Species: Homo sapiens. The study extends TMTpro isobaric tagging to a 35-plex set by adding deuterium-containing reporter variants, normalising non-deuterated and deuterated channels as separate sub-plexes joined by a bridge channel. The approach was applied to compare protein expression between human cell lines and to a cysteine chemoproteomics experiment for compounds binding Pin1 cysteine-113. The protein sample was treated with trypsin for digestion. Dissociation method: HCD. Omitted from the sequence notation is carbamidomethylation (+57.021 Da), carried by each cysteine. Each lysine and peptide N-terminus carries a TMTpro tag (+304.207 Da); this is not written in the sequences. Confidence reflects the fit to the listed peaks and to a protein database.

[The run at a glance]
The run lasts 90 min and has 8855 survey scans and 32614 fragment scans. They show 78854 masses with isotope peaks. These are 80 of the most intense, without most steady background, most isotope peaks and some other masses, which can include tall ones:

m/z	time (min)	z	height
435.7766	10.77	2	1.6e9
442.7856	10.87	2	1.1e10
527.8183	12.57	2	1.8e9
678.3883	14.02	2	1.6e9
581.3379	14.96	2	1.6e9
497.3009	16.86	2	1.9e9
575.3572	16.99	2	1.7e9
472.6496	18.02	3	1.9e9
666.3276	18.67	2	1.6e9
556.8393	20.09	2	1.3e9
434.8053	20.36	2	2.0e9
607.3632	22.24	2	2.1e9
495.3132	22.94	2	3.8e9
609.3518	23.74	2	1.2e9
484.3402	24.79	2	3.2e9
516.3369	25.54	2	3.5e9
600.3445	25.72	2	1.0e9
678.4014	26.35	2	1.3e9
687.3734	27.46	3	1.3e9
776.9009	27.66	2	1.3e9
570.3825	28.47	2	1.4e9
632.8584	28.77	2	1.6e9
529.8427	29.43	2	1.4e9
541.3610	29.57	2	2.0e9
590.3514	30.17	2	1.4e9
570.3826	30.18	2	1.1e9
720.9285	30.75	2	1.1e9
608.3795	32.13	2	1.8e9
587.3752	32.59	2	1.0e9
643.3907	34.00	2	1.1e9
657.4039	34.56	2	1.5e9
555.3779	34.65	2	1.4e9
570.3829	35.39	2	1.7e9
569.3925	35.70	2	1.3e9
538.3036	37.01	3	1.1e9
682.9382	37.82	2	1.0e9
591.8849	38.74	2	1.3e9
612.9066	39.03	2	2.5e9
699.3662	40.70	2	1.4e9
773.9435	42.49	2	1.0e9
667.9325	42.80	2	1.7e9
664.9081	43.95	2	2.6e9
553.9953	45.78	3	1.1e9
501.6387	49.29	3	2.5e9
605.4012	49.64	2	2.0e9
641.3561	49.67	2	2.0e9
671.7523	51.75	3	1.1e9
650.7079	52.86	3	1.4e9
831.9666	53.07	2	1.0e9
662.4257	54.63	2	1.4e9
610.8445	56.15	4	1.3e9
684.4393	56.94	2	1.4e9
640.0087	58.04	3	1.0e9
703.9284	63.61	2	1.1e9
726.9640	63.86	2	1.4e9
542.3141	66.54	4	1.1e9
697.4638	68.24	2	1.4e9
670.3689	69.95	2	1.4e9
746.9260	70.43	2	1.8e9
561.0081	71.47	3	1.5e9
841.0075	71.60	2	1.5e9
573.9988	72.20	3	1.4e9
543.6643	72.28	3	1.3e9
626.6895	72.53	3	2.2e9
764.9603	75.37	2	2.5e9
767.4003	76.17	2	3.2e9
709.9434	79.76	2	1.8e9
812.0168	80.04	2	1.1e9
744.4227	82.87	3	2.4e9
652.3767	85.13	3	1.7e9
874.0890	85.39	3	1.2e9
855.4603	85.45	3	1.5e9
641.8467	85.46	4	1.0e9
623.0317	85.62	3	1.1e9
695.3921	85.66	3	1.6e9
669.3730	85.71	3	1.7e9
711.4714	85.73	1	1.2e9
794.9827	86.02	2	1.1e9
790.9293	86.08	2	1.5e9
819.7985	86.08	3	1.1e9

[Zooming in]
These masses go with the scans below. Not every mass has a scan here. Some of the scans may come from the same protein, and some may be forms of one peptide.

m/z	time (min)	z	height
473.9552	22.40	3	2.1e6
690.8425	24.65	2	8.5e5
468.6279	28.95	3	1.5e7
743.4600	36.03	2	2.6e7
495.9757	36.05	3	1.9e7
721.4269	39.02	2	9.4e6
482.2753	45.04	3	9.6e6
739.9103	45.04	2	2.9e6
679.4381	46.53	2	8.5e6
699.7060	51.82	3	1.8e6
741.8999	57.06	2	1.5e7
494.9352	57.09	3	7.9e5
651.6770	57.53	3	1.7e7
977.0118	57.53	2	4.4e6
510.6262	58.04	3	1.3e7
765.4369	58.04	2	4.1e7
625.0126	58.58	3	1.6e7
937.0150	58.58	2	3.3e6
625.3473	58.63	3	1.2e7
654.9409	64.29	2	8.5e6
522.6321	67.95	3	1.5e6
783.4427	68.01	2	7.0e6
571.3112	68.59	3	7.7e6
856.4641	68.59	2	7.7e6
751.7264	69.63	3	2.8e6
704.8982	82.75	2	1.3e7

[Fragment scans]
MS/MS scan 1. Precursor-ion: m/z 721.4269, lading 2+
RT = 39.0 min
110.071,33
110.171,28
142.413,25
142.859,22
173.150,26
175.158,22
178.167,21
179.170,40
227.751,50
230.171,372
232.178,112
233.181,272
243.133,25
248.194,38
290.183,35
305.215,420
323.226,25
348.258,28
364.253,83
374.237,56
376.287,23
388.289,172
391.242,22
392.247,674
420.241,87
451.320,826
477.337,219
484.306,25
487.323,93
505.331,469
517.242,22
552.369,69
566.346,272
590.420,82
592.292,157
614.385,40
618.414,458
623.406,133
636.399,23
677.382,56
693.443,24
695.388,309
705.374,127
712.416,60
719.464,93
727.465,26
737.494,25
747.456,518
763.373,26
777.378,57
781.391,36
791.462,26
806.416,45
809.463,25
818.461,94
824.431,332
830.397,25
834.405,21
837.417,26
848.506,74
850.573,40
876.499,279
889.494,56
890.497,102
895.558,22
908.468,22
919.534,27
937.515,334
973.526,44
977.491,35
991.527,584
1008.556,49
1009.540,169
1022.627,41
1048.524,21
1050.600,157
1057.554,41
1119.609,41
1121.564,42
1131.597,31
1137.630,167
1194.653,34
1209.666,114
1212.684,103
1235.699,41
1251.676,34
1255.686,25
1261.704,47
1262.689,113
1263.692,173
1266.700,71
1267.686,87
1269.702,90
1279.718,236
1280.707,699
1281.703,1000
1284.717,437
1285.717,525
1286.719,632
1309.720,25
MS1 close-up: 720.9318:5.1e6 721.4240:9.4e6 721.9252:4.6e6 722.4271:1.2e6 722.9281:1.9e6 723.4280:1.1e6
Labelled peaks: [(451.320, "y1 +K"), (566.346, "y2 +D"), (695.388, "y3 +E"), (824.431, "y4 +E"), (937.515, "y5 +L"), (505.331, "b2 +VT"), (618.414, "b3 +L"), (747.456, "b4 +E"), (876.499, "b5 +E"), (991.527, "b6 +D"), (677.382, "y3-H2O"), (806.416, "y4-H2O"), (487.323, "b2-H2O"), (376.287, "a1"), (477.337, "a2"), (590.420, "a3"), (719.464, "a4"), (848.506, "a5"), (712.416, "prec-H2O^2"), (305.215, "intact tag")]
Sequence: VTLEEDK (very weak, 25%); anything else (moderate, 75%)

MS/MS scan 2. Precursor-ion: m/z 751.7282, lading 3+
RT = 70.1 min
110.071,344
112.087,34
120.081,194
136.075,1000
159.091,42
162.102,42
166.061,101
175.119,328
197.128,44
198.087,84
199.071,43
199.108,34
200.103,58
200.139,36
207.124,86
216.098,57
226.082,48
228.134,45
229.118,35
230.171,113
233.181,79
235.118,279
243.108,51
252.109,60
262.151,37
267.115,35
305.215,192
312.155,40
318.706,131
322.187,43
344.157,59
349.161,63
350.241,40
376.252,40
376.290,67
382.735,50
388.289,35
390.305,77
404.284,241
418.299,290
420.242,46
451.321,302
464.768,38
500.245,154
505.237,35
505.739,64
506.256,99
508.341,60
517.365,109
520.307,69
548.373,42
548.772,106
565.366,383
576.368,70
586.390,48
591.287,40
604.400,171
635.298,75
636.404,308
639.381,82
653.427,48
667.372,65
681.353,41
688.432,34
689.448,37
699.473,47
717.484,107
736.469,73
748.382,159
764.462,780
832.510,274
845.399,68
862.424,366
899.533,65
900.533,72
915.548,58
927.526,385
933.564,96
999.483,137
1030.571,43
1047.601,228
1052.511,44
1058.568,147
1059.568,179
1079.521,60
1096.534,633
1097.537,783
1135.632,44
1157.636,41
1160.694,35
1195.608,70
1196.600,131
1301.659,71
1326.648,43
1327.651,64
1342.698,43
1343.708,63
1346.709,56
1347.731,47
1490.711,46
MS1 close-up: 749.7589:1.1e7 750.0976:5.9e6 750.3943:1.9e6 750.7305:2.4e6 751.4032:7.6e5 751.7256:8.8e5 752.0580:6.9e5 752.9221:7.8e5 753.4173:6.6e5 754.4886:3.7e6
Labelled peaks: [(175.119, "y1 +R"), (506.256, "y4 +TTE"), (635.298, "y5 +E"), (748.382, "y6 +L"), (862.424, "y7 +N"), (999.483, "y8 +H"), (500.245, "y8^2"), (1096.534, "y9 +P"), (548.772, "y9^2"), (1195.608, "y10 +V"), (1326.648, "y11 +M"), (418.299, "b1 +I"), (565.366, "b2 +F"), (636.404, "b3 +A"), (764.462, "b4 +Q"), (927.526, "b5 +Y"), (1058.568, "b6 +M"), (1157.636, "b7 +V"), (845.399, "y7-NH3"), (390.305, "a1"), (736.469, "a4"), (899.533, "a5"), (1030.571, "a6"), (197.128, "internal VP"), (200.103, "internal AQ"), (200.139, "internal NL-CO"), (207.124, "internal PH-CO"), (228.134, "internal NL"), (235.118, "internal PH"), (252.109, "internal HN"), (349.161, "internal PHN"), (591.287, "internal PHNLE"), (110.071, "immonium H"), (112.087, "immonium R-NH3"), (120.081, "immonium F"), (136.075, "immonium Y"), (305.215, "intact tag"), (900.533, "a5 isotope"), (1059.568, "b6 isotope"), (1097.537, "y9 isotope"), (1327.651, "y11 isotope")]
Sequence: IFAQYMVPHNLETTER (very strong, 99%)
Protein: Sister chromatid cohesion protein PDS5 homolog B (PDS5B, Q9NTI5)

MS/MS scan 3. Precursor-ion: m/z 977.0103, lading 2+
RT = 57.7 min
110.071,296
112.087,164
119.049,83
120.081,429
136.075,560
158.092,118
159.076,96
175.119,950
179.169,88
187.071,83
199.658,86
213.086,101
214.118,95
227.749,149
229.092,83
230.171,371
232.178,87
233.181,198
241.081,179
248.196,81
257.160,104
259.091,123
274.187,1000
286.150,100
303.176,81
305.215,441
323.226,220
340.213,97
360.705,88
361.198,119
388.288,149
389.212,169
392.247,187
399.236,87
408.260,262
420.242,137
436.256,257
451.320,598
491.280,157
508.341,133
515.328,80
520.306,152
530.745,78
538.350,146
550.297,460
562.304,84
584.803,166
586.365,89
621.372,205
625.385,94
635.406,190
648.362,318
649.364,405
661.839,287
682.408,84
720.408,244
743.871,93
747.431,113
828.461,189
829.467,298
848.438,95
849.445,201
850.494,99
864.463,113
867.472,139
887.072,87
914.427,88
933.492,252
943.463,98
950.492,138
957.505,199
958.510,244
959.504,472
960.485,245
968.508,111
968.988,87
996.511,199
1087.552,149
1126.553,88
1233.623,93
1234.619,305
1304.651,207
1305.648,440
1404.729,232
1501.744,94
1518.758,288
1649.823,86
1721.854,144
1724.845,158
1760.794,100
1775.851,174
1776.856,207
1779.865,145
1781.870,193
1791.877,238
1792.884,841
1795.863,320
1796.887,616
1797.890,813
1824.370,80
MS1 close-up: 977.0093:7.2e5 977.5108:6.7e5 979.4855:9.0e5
Labelled peaks: [(175.119, "y1 +R"), (303.176, "y2 +Q"), (515.328, "y4 +VL"), (586.365, "y5 +A"), (828.461, "y7 +QN"), (957.505, "y8 +E"), (1233.623, "y10 +FE"), (1304.651, "y11 +A"), (436.256, "b1 +M"), (550.297, "b2 +N"), (649.364, "b3 +V"), (720.408, "b4 +A"), (867.472, "b5 +F"), (996.511, "b6 +E"), (158.092, "y1-NH3"), (286.150, "y2-NH3"), (399.236, "y3-NH3"), (408.260, "a1"), (621.372, "a3"), (968.508, "prec-NH3^2"), (112.087, "immonium R-NH3"), (120.081, "immonium F"), (305.215, "intact tag")]
Sequence: MNVAFEEQNAVLQR (very strong, 99%)
Protein: SWI/SNF-related matrix-associated actin-dependent regulator of chromatin subfamily E member 1-related (HMG20B, Q9P0W2)

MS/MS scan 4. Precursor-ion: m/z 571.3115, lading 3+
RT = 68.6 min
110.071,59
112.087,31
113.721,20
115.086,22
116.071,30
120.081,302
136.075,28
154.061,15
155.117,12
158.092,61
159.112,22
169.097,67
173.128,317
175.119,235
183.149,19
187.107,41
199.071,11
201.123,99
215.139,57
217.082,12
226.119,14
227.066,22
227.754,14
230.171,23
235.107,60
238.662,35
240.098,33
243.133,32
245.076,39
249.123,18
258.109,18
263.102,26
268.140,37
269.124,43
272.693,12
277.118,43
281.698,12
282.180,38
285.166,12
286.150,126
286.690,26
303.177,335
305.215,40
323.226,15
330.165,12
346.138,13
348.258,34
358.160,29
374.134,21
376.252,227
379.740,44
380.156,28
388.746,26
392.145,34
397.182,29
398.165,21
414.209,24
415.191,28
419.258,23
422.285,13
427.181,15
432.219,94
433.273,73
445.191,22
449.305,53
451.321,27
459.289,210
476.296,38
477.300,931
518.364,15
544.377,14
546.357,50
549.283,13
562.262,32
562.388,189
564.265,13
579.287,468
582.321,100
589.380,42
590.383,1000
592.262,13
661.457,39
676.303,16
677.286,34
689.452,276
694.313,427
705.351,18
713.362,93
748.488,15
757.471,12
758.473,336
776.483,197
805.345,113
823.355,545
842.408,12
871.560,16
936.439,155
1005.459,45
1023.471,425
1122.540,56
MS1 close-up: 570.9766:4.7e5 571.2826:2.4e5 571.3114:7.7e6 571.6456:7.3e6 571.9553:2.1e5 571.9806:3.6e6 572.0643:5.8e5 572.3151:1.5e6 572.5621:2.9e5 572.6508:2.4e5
Labelled peaks: [(175.119, "y1 +R"), (303.177, "y2 +Q"), (432.219, "y3 +E"), (579.287, "y4 +F"), (694.313, "y5 +D"), (823.355, "y6 +E"), (936.439, "y7 +L"), (1023.471, "y8 +S"), (1122.540, "y9 +V"), (376.252, "b1 +A"), (477.300, "b2 +T"), (590.383, "b3 +I"), (689.452, "b4 +V"), (776.483, "b5 +S"), (158.092, "y1-NH3"), (285.166, "y2-H2O"), (286.150, "y2-NH3"), (414.209, "y3-H2O"), (415.191, "y3-NH3"), (562.262, "y4-NH3"), (676.303, "y5-H2O"), (677.286, "y5-NH3"), (805.345, "y6-H2O"), (1005.459, "y8-H2O"), (459.289, "b2-H2O"), (758.473, "b5-H2O"), (871.560, "b6-H2O"), (348.258, "a1"), (449.305, "a2"), (562.388, "a3"), (661.457, "a4"), (748.488, "a5"), (159.112, "internal VS-CO"), (169.097, "internal VS-H2O"), (173.128, "internal SL-CO"), (187.107, "internal VS"), (201.123, "internal SL"), (215.139, "internal TI"), (217.082, "internal ED-CO"), (227.066, "internal ED-H2O"), (235.107, "internal DF-CO"), (240.098, "internal EQ-H2O"), (243.133, "internal LE"), (245.076, "internal ED"), (249.123, "internal FE-CO"), (258.109, "internal EQ"), (263.102, "internal DF"), (277.118, "internal FE"), (330.165, "internal SLE"), (358.160, "internal LED"), (374.134, "internal EDF-H2O"), (392.145, "internal EDF"), (445.191, "internal SLED"), (112.087, "immonium R-NH3"), (120.081, "immonium F"), (305.215, "intact tag")]
Sequence: ATIVSLEDFEQR (very strong, 99%)
Protein: Nuclear distribution protein nudE-like 1 (NDEL1, Q9GZM8)

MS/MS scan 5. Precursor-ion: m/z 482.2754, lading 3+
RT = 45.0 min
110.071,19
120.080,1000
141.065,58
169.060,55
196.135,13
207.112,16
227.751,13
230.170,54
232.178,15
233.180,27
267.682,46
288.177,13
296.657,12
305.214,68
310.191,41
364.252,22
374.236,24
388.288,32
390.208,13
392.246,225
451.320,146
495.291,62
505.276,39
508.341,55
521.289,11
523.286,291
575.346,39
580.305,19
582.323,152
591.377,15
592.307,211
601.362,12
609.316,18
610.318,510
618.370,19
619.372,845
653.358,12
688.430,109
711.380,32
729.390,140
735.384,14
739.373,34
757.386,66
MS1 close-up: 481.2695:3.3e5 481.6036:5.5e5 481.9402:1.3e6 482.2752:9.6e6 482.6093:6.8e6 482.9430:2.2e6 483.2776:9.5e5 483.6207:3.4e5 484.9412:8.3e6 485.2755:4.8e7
Labelled peaks: [(451.320, "y1 +K"), (508.341, "y2 +G"), (591.377, "y3 +T(-18.01)"), (688.430, "y4 +P"), (392.246, "b1 +S"), (523.286, "b2 +M"), (610.318, "b3 +S"), (757.386, "b4 +F"), (505.276, "b2-H2O"), (592.307, "b3-H2O"), (739.373, "b4-H2O"), (364.252, "a1"), (495.291, "a2"), (582.323, "a3"), (729.390, "a4"), (141.065, "internal T(-18.01)G"), (120.080, "immonium F"), (305.214, "intact tag")]
Sequence: SMSFPT(-18.01)GK (strong, 90%)
Protein: Exosome complex component 10 (EXOSC10, Q01780)

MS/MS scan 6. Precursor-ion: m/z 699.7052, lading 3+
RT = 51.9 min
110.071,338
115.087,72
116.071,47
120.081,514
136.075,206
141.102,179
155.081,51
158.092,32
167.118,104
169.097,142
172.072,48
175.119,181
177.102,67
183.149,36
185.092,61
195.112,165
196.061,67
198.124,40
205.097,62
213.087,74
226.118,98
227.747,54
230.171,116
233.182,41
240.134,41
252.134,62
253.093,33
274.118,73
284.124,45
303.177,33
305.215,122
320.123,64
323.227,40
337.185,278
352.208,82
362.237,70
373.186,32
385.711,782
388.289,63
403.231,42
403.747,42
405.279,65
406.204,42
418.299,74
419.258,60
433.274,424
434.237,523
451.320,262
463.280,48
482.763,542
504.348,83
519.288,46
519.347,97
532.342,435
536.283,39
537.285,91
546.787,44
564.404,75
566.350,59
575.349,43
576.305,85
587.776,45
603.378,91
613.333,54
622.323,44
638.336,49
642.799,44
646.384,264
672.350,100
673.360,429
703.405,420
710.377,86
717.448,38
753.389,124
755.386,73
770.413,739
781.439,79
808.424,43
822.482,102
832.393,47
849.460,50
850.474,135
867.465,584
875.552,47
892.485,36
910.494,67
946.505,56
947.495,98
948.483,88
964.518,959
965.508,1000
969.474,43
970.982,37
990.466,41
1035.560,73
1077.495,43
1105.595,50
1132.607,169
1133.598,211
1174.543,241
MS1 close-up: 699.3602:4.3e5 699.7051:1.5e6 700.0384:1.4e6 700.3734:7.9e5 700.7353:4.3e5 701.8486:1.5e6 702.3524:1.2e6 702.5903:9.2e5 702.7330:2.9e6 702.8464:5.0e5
Labelled peaks: [(175.119, "y1 +R"), (406.204, "y4 +GSS"), (519.288, "y5 +L"), (576.305, "y6 +G"), (673.360, "y7 +P"), (337.185, "y7^2"), (770.413, "y8 +P"), (385.711, "y8^2"), (867.465, "y9 +P"), (434.237, "y9^2"), (964.518, "y10 +P"), (482.763, "y10^2"), (1035.560, "y11 +A"), (1132.607, "y12 +P"), (362.237, "b1 +G"), (433.274, "b2 +A"), (532.342, "b3 +V"), (646.384, "b4 +N"), (703.405, "b5 +G"), (850.474, "b6 +F"), (965.508, "b7 +D"), (1133.598, "b9 +PA"), (158.092, "y1-NH3"), (753.389, "y8-NH3"), (849.460, "y9-H2O"), (946.505, "y10-H2O"), (947.495, "b7-H2O"), (948.483, "b7-NH3"), (405.279, "a2"), (504.348, "a3"), (822.482, "a6"), (1105.595, "a9"), (141.102, "internal PA-CO"), (155.081, "internal PG"), (167.118, "internal PP-CO"), (169.097, "internal PA"), (172.072, "internal NG"), (177.102, "internal GF-CO"), (185.092, "internal DP-CO"), (195.112, "internal PP"), (205.097, "internal GF"), (213.087, "internal DP"), (252.134, "internal PPG"), (284.124, "internal DPA"), (320.123, "internal GFD"), (120.081, "immonium F"), (305.215, "intact tag")]
Sequence: GAVNGFDPAPPPPGLGSSR (very strong, 99%)
Protein: Nuclear distribution protein nudE-like 1 (NDEL1, Q9GZM8)

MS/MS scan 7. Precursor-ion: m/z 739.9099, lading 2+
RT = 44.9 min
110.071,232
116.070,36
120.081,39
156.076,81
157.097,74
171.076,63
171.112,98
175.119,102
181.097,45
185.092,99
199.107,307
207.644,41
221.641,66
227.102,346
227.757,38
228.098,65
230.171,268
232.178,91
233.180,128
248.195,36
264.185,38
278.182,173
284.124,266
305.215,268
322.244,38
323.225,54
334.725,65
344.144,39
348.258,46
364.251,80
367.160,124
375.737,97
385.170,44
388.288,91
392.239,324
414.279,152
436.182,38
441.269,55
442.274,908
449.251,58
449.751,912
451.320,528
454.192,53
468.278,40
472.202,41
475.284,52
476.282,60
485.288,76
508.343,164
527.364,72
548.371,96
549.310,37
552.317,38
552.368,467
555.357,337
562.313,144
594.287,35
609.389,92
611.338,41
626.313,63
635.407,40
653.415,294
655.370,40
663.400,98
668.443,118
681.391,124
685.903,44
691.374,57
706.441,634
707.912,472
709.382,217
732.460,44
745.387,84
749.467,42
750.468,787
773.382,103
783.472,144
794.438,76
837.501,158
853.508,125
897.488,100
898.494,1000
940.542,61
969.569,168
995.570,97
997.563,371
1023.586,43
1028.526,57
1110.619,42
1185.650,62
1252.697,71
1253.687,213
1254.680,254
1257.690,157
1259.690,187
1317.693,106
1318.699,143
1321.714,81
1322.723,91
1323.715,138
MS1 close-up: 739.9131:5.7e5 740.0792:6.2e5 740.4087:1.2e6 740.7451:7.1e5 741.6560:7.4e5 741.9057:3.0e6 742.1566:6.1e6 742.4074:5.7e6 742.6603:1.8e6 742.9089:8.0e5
Labelled peaks: [(451.320, "y1 +K"), (508.343, "y2 +G"), (609.389, "y3 +T"), (706.441, "y4 +P"), (853.508, "y5 +F"), (940.542, "y6 +S"), (626.313, "b3 +SM(+15.99)S"), (773.382, "b4 +F"), (475.284, "b2-CH4SO"), (562.313, "b3-CH4SO"), (709.382, "b4-CH4SO"), (364.251, "a1"), (745.387, "a4"), (707.912, "prec-CH4SO^2"), (120.081, "immonium F"), (305.215, "intact tag")]
Sequence: SM(+15.99)SFPTGK (strong, 90%)
Protein: Exosome complex component 10 (EXOSC10, Q01780)

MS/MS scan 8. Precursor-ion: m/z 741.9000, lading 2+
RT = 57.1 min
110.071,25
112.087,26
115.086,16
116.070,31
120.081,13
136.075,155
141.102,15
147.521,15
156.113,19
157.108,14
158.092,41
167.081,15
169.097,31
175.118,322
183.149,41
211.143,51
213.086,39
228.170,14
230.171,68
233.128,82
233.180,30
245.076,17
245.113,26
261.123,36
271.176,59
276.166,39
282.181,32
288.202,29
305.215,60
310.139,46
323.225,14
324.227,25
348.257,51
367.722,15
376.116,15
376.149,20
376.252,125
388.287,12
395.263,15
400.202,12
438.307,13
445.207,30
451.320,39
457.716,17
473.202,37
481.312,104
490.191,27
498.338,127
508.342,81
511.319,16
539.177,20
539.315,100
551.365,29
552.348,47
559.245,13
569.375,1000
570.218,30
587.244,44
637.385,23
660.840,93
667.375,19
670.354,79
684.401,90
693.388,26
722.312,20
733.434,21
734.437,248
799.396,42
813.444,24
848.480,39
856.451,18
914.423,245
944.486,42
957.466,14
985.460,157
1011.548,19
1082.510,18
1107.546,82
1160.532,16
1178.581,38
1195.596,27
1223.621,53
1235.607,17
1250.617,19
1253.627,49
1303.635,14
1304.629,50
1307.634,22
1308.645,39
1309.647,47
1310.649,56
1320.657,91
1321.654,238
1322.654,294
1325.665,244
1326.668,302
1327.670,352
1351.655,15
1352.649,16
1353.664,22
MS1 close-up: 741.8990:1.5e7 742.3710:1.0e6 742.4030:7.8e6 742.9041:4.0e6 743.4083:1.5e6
Labelled peaks: [(175.118, "y1 +R"), (288.202, "y2 +L"), (498.338, "y4 +PL"), (569.375, "y5 +A"), (684.401, "y6 +D"), (813.444, "y7 +E"), (944.486, "y8 +M"), (1107.546, "y9 +Y"), (376.252, "b1 +A"), (539.315, "b2 +Y"), (670.354, "b3 +M"), (799.396, "b4 +E"), (914.423, "b5 +D"), (985.460, "b6 +A"), (1082.510, "b7 +P"), (1195.596, "b8 +L"), (157.108, "y1-H2O"), (158.092, "y1-NH3"), (271.176, "y2-NH3"), (481.312, "y4-NH3"), (552.348, "y5-NH3"), (667.375, "y6-NH3"), (348.257, "a1"), (511.319, "a2"), (957.466, "a6"), (141.102, "internal AP-CO"), (169.097, "internal AP"), (183.149, "internal PL-CO"), (211.143, "internal PL"), (245.076, "internal ED"), (282.181, "internal APL"), (324.227, "internal PLL"), (376.116, "internal MED"), (395.263, "internal APLL"), (539.177, "internal YMED"), (112.087, "immonium R-NH3"), (136.075, "immonium Y"), (305.215, "intact tag")]
Sequence: AYMEDAPLLR (very strong, 99%)
Protein: Tuberin (TSC2, P49815)

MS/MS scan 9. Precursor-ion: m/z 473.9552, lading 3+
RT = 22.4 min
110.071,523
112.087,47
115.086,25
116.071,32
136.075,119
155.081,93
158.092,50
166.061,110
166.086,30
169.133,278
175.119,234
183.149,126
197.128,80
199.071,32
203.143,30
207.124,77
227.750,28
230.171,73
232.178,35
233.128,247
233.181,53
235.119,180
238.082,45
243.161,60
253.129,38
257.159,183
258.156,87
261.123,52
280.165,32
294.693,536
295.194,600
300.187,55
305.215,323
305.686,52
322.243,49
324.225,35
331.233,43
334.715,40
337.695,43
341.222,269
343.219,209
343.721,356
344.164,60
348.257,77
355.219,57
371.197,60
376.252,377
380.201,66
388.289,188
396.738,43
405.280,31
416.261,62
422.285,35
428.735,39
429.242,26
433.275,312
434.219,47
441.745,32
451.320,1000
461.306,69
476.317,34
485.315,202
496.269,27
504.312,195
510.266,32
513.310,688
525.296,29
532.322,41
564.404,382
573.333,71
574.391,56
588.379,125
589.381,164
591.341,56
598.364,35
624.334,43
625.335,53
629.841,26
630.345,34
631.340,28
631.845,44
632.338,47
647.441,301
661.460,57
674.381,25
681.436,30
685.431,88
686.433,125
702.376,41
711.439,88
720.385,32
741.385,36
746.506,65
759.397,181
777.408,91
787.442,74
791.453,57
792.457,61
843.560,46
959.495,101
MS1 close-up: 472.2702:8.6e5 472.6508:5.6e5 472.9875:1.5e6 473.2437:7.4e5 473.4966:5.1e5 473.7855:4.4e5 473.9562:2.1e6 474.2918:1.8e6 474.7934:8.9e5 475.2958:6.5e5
Labelled peaks: [(451.320, "y1 +K"), (564.404, "y2 +L"), (711.439, "y3 +M(+15.99)"), (376.252, "b1 +A"), (513.310, "b2 +H"), (257.159, "b2^2"), (305.686, "b3^2 +P"), (355.219, "b4^2 +V"), (428.735, "b5^2 +M(+15.99)"), (647.441, "y3-CH4SO"), (746.506, "y4-CH4SO"), (843.560, "y5-CH4SO"), (348.257, "a1"), (485.315, "a2"), (344.164, "internal PVM(+15.99)"), (110.071, "immonium H"), (305.215, "intact tag")]
Sequence: AHPVM(+15.99)LK (strong, 90%)
Protein: General transcription factor IIH subunit 4 (GTF2H4, Q92759)

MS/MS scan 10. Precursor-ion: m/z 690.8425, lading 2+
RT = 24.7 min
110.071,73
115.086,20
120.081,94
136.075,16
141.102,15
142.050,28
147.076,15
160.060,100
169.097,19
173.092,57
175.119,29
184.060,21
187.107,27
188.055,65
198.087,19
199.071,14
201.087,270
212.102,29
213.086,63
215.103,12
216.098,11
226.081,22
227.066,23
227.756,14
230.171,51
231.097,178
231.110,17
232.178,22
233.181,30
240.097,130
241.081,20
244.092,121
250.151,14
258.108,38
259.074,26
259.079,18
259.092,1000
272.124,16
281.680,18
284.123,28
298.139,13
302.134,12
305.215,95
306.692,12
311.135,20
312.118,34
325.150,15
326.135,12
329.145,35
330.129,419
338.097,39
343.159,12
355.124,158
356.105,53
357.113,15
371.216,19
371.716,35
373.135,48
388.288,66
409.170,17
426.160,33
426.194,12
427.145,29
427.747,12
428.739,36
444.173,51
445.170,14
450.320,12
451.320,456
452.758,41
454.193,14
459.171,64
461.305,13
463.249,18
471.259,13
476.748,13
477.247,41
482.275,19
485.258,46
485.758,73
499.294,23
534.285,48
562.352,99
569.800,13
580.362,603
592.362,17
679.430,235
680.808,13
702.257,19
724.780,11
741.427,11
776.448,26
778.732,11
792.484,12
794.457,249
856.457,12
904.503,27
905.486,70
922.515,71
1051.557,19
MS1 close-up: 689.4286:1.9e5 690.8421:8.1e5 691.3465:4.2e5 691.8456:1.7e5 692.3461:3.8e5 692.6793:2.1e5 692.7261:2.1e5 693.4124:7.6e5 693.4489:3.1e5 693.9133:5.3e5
Labelled peaks: -
Sequence: unassigned

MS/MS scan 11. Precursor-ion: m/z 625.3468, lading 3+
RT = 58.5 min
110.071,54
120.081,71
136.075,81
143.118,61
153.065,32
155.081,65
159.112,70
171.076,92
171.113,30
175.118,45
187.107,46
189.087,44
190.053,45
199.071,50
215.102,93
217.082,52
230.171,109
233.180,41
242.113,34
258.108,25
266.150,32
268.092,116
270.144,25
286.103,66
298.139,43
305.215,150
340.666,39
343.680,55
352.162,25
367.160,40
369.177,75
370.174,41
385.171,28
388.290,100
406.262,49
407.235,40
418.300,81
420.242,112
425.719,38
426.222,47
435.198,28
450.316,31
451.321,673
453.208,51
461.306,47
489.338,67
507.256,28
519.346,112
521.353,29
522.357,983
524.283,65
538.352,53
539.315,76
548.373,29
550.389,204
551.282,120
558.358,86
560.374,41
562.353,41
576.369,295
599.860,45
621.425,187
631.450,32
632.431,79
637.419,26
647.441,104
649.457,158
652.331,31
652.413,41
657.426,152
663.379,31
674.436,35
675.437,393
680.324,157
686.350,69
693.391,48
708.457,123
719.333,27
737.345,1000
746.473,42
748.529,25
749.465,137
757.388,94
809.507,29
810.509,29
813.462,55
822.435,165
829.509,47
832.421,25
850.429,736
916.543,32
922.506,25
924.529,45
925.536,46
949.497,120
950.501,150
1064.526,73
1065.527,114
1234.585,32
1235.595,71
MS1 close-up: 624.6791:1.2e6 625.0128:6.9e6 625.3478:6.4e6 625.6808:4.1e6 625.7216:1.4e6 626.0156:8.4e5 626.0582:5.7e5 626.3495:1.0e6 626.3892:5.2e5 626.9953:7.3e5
Labelled peaks: [(451.321, "y1 +K"), (522.357, "y2 +A"), (621.425, "y3 +V"), (708.457, "y4 +S"), (809.507, "y5 +T"), (924.529, "y6 +D"), (420.242, "b1 +D"), (551.282, "b2 +M"), (680.324, "b3 +E"), (737.345, "b4 +G"), (850.429, "b5 +L"), (949.497, "b6 +V"), (1064.526, "b7 +D"), (719.333, "b4-H2O"), (832.421, "b5-H2O"), (1234.585, "b9-H2O"), (652.331, "a3"), (822.435, "a5"), (143.118, "internal GL-CO"), (159.112, "internal SV-CO"), (171.076, "internal TS-H2O"), (171.113, "internal GL"), (187.107, "internal SV"), (189.087, "internal TS"), (199.071, "internal DT-H2O"), (215.102, "internal VD"), (217.082, "internal DT"), (305.215, "intact tag"), (810.509, "y5 isotope"), (925.536, "y6 isotope"), (950.501, "b6 isotope"), (1065.527, "b7 isotope"), (1235.595, "b9-H2O isotope")]
Sequence: DMEGLVDTSVAK picked at isotope +1 (very strong, 99%)
Protein: Tuberin (TSC2, P49815)

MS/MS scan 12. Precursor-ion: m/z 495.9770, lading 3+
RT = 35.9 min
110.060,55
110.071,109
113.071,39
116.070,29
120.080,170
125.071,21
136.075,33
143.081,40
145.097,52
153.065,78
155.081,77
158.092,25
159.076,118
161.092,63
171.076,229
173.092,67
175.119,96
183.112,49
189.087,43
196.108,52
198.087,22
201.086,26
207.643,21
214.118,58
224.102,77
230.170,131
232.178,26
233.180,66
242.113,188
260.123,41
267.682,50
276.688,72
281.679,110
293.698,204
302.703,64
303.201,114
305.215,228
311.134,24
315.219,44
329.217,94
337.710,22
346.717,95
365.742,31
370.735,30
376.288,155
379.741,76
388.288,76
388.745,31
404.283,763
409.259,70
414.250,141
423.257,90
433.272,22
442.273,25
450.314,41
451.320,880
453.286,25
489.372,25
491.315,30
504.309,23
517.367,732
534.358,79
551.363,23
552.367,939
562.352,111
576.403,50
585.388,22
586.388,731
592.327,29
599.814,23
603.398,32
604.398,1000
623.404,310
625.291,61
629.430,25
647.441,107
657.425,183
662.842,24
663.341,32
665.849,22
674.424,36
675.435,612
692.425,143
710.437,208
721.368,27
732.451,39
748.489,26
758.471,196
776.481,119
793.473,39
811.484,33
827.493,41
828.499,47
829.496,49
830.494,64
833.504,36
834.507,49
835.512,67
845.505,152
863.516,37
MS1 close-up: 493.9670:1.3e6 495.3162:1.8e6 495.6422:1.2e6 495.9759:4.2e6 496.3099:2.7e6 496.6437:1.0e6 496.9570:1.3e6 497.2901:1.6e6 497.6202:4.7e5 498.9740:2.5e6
Labelled peaks: [(451.320, "y1 +K"), (552.367, "y2 +T"), (276.688, "y2^2"), (623.404, "y3 +A"), (710.437, "y4 +S"), (811.484, "y5 +T"), (404.283, "b1 +V"), (517.367, "b2 +L"), (604.398, "b3 +S"), (675.435, "b4 +A"), (776.481, "b5 +T"), (863.516, "b6 +S"), (534.358, "y2-H2O"), (267.682, "y2-H2O^2"), (303.201, "y3-H2O^2"), (692.425, "y4-H2O"), (346.717, "y4-H2O^2"), (793.473, "y5-H2O"), (586.388, "b3-H2O"), (657.425, "b4-H2O"), (758.471, "b5-H2O"), (845.505, "b6-H2O"), (376.288, "a1"), (489.372, "a2"), (576.403, "a3"), (647.441, "a4"), (748.489, "a5"), (145.097, "internal AT-CO"), (155.081, "internal AT-H2O"), (159.076, "internal SA"), (161.092, "internal TS-CO"), (171.076, "internal TS-H2O"), (173.092, "internal AT"), (189.087, "internal TS"), (242.113, "internal SAT-H2O"), (260.123, "internal SAT"), (305.215, "intact tag")]
Sequence: VLSATSATK (very strong, 99%)
Protein: Exosome complex component 10 (EXOSC10, Q01780)

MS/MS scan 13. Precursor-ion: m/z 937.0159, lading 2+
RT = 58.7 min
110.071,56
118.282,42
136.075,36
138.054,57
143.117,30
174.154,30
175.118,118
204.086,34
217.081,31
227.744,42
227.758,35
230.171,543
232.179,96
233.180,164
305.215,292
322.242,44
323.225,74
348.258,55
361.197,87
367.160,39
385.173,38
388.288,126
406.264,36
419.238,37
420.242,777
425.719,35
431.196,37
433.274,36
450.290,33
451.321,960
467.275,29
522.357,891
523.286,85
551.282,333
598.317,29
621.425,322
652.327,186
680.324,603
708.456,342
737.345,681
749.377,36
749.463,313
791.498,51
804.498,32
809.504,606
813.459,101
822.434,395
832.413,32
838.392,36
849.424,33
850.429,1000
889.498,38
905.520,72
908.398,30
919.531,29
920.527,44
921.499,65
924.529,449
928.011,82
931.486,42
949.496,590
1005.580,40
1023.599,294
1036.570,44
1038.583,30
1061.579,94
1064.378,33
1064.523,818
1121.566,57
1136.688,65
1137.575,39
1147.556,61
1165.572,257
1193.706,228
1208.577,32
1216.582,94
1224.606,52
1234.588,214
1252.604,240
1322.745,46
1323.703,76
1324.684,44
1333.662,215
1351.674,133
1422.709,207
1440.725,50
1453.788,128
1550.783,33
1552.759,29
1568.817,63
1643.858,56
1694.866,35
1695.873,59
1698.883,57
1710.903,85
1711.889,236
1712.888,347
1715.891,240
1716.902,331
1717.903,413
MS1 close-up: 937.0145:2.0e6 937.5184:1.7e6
Labelled peaks: [(451.321, "y1 +K"), (522.357, "y2 +A"), (621.425, "y3 +V"), (708.456, "y4 +S"), (809.504, "y5 +T"), (924.529, "y6 +D"), (1023.599, "y7 +V"), (1136.688, "y8 +L"), (1193.706, "y9 +G"), (1322.745, "y10 +E"), (1453.788, "y11 +M"), (420.242, "b1 +D"), (551.282, "b2 +M"), (680.324, "b3 +E"), (737.345, "b4 +G"), (850.429, "b5 +L"), (949.496, "b6 +V"), (1064.523, "b7 +D"), (1165.572, "b8 +T"), (1252.604, "b9 +S"), (1351.674, "b10 +V"), (1422.709, "b11 +A"), (791.498, "y5-H2O"), (1005.580, "y7-H2O"), (832.413, "b5-H2O"), (931.486, "b6-H2O"), (1147.556, "b8-H2O"), (1234.588, "b9-H2O"), (1333.662, "b10-H2O"), (523.286, "a2"), (652.327, "a3"), (822.434, "a5"), (921.499, "a6"), (1137.575, "a8"), (1224.606, "a9"), (928.011, "prec-H2O^2"), (217.081, "internal DT"), (431.196, "internal MEGL"), (305.215, "intact tag")]
Sequence: DMEGLVDTSVAK (very strong, 99%)
Protein: Tuberin (TSC2, P49815)

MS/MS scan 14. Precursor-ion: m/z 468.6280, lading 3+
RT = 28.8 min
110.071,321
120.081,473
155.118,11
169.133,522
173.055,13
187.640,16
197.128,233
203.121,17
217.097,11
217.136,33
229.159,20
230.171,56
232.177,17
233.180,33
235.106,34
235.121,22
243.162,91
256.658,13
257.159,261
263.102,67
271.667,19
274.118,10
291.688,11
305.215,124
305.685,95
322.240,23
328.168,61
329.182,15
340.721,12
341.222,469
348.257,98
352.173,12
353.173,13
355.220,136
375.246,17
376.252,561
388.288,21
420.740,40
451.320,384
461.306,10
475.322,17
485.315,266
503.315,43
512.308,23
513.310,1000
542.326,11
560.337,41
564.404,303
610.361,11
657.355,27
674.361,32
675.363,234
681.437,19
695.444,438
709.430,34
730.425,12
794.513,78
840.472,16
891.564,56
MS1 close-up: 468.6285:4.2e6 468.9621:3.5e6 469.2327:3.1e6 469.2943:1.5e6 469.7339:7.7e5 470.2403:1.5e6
Relative to scan 9, this peptide measures about 15.98 Da lighter. The peaks in common include scan 9's b1, b2, b2^2, b3^2, b4^2, y1 and y2. Shifted by that mass, divided by the ion's charge: scan 9's b5^2 to 420.740, y3 to 695.444.
Labelled peaks: [(451.320, "y1 +K"), (564.404, "y2 +L"), (695.444, "y3 +M"), (794.513, "y4 +V"), (891.564, "y5 +P"), (376.252, "b1 +A"), (513.310, "b2 +H"), (257.159, "b2^2"), (610.361, "b3 +P"), (305.685, "b3^2"), (709.430, "b4 +V"), (355.220, "b4^2"), (840.472, "b5 +M"), (420.740, "b5^2"), (348.257, "a1"), (485.315, "a2"), (681.437, "a4"), (169.133, "internal PV-CO"), (197.128, "internal PV"), (235.121, "internal HP"), (328.168, "internal PVM"), (110.071, "immonium H"), (305.215, "intact tag")]
Sequence: AHPVMLK (very strong, 99%)
Protein: General transcription factor IIH subunit 4 (GTF2H4, Q92759)

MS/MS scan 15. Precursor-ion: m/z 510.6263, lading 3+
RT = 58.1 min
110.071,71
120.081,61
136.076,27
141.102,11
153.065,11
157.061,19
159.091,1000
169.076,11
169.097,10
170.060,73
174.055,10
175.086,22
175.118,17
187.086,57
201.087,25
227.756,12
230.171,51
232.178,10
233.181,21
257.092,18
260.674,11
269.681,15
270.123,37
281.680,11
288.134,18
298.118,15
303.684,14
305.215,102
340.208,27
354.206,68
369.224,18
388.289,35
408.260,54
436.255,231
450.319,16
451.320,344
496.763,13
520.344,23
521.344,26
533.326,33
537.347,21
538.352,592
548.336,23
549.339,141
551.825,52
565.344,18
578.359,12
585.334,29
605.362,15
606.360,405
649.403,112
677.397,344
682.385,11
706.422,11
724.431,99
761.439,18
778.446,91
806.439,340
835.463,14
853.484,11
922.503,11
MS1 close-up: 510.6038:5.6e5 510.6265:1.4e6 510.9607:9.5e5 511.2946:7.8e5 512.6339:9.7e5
Labelled peaks: [(451.320, "y1 +K"), (538.352, "y2 +S"), (269.681, "y2^2"), (724.431, "y3 +W"), (436.255, "b1 +M"), (549.339, "b2 +L"), (606.360, "b3 +G"), (677.397, "b4 +A"), (806.439, "b5 +E"), (520.344, "y2-H2O"), (260.674, "y2-H2O^2"), (706.422, "y3-H2O"), (354.206, "y3-NH3^2"), (835.463, "y4-H2O"), (408.260, "a1"), (521.344, "a2"), (649.403, "a4"), (778.446, "a5"), (201.087, "internal AE"), (159.091, "immonium W"), (305.215, "intact tag")]
Sequence: MLGAEWSK (very strong, 99%)
Protein: SWI/SNF-related matrix-associated actin-dependent regulator of chromatin subfamily E member 1-related (HMG20B, Q9P0W2)

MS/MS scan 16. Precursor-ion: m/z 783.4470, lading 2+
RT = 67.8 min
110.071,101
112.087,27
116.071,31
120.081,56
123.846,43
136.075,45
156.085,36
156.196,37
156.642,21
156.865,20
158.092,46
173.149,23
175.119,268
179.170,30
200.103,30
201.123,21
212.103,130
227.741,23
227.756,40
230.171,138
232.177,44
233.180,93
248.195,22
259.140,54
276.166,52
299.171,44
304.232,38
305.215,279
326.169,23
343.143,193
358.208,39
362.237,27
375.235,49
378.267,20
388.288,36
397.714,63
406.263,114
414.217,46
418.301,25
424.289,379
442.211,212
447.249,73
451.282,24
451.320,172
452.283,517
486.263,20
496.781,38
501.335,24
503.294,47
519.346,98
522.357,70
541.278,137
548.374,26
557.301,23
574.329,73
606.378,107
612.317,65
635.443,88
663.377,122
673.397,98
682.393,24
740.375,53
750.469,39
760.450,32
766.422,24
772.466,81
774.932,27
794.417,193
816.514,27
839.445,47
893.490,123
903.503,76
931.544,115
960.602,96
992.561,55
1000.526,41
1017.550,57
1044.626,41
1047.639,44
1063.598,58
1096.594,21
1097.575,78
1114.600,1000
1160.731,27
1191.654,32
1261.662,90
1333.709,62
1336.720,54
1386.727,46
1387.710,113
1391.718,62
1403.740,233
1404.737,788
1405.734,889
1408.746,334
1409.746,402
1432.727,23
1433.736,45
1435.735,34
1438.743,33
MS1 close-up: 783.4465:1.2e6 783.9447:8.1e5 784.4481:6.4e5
Labelled peaks: [(175.119, "y1 +R"), (276.166, "y2 +T"), (375.235, "y3 +V"), (503.294, "y4 +Q"), (574.329, "y5 +A"), (673.397, "y6 +V"), (772.466, "y7 +V"), (903.503, "y8 +M"), (1017.550, "y9 +N"), (1114.600, "y10 +P"), (452.283, "b1 +F"), (663.377, "b3 +PN"), (794.417, "b4 +M"), (893.490, "b5 +V"), (992.561, "b6 +V"), (1063.598, "b7 +A"), (1191.654, "b8 +Q"), (158.092, "y1-NH3"), (259.140, "y2-NH3"), (358.208, "y3-NH3"), (486.263, "y4-NH3"), (557.301, "y5-NH3"), (1000.526, "y9-NH3"), (1096.594, "y10-H2O"), (1097.575, "y10-NH3"), (424.289, "a1"), (766.422, "a4"), (774.932, "prec-NH3^2"), (299.171, "internal VAQ"), (343.143, "internal PNM"), (442.211, "internal PNMV"), (541.278, "internal PNMVV"), (612.317, "internal PNMVVA"), (112.087, "immonium R-NH3"), (120.081, "immonium F"), (305.215, "intact tag")]
Sequence: FPNMVVAQVTR (very strong, 99%)
Protein: General transcription factor IIH subunit 4 (GTF2H4, Q92759)

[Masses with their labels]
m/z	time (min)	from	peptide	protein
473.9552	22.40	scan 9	AHPVM(+15.99)LK	GTF2H4
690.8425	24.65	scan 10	unlabelled	-
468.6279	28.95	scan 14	AHPVMLK	GTF2H4
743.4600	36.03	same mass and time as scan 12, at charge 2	VLSATSATK	EXOSC10
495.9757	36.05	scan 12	VLSATSATK	EXOSC10
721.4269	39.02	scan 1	VTLEEDK (only a guess)	-
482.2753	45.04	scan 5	SMSFPT(-18.01)GK	EXOSC10
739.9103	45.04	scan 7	SM(+15.99)SFPTGK	EXOSC10
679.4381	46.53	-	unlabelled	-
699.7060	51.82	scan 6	GAVNGFDPAPPPPGLGSSR	NDEL1
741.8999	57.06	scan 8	AYMEDAPLLR	TSC2
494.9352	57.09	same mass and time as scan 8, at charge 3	AYMEDAPLLR	TSC2
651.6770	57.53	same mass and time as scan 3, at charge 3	MNVAFEEQNAVLQR	HMG20B
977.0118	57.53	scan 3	MNVAFEEQNAVLQR	HMG20B
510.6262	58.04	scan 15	MLGAEWSK	HMG20B
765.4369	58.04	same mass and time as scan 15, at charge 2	MLGAEWSK	HMG20B
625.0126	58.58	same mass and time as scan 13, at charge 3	DMEGLVDTSVAK	TSC2
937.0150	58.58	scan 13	DMEGLVDTSVAK	TSC2
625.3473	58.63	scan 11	DMEGLVDTSVAK picked at isotope +1	TSC2
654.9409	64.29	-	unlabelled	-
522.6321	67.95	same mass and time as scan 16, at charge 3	FPNMVVAQVTR	GTF2H4
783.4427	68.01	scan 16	FPNMVVAQVTR	GTF2H4
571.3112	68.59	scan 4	ATIVSLEDFEQR	NDEL1
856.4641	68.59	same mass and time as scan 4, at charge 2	ATIVSLEDFEQR	NDEL1
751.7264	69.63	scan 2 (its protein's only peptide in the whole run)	IFAQYMVPHNLETTER	PDS5B (rests on one peptide)
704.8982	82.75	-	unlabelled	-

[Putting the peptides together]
- Scans 3 and 15: 2 peptides of SWI/SNF-related matrix-associated actin-dependent regulator of chromatin subfamily E member 1-related (HMG20B, Q9P0W2). These scans cover residues 103-110 and 209-222 of its 317 residues.
- Scans 4 and 6: 2 peptides of Nuclear distribution protein nudE-like 1 (NDEL1, Q9GZM8). These scans cover residues 131-142 and 315-333 of its 345 residues.
- Scans 5, 7 and 12: 2 peptides of Exosome complex component 10 (EXOSC10, Q01780). These scans cover residues 11-19 and 866-873 of its 885 residues.
- Scans 8, 11 and 13: 2 peptides of Tuberin (TSC2, P49815). These scans cover residues 284-293 and 1690-1701 of its 1807 residues.
- Scans 9, 14 and 16: 2 peptides of General transcription factor IIH subunit 4 (GTF2H4, Q92759). These scans cover residues 338-348 and 372-378 of its 462 residues.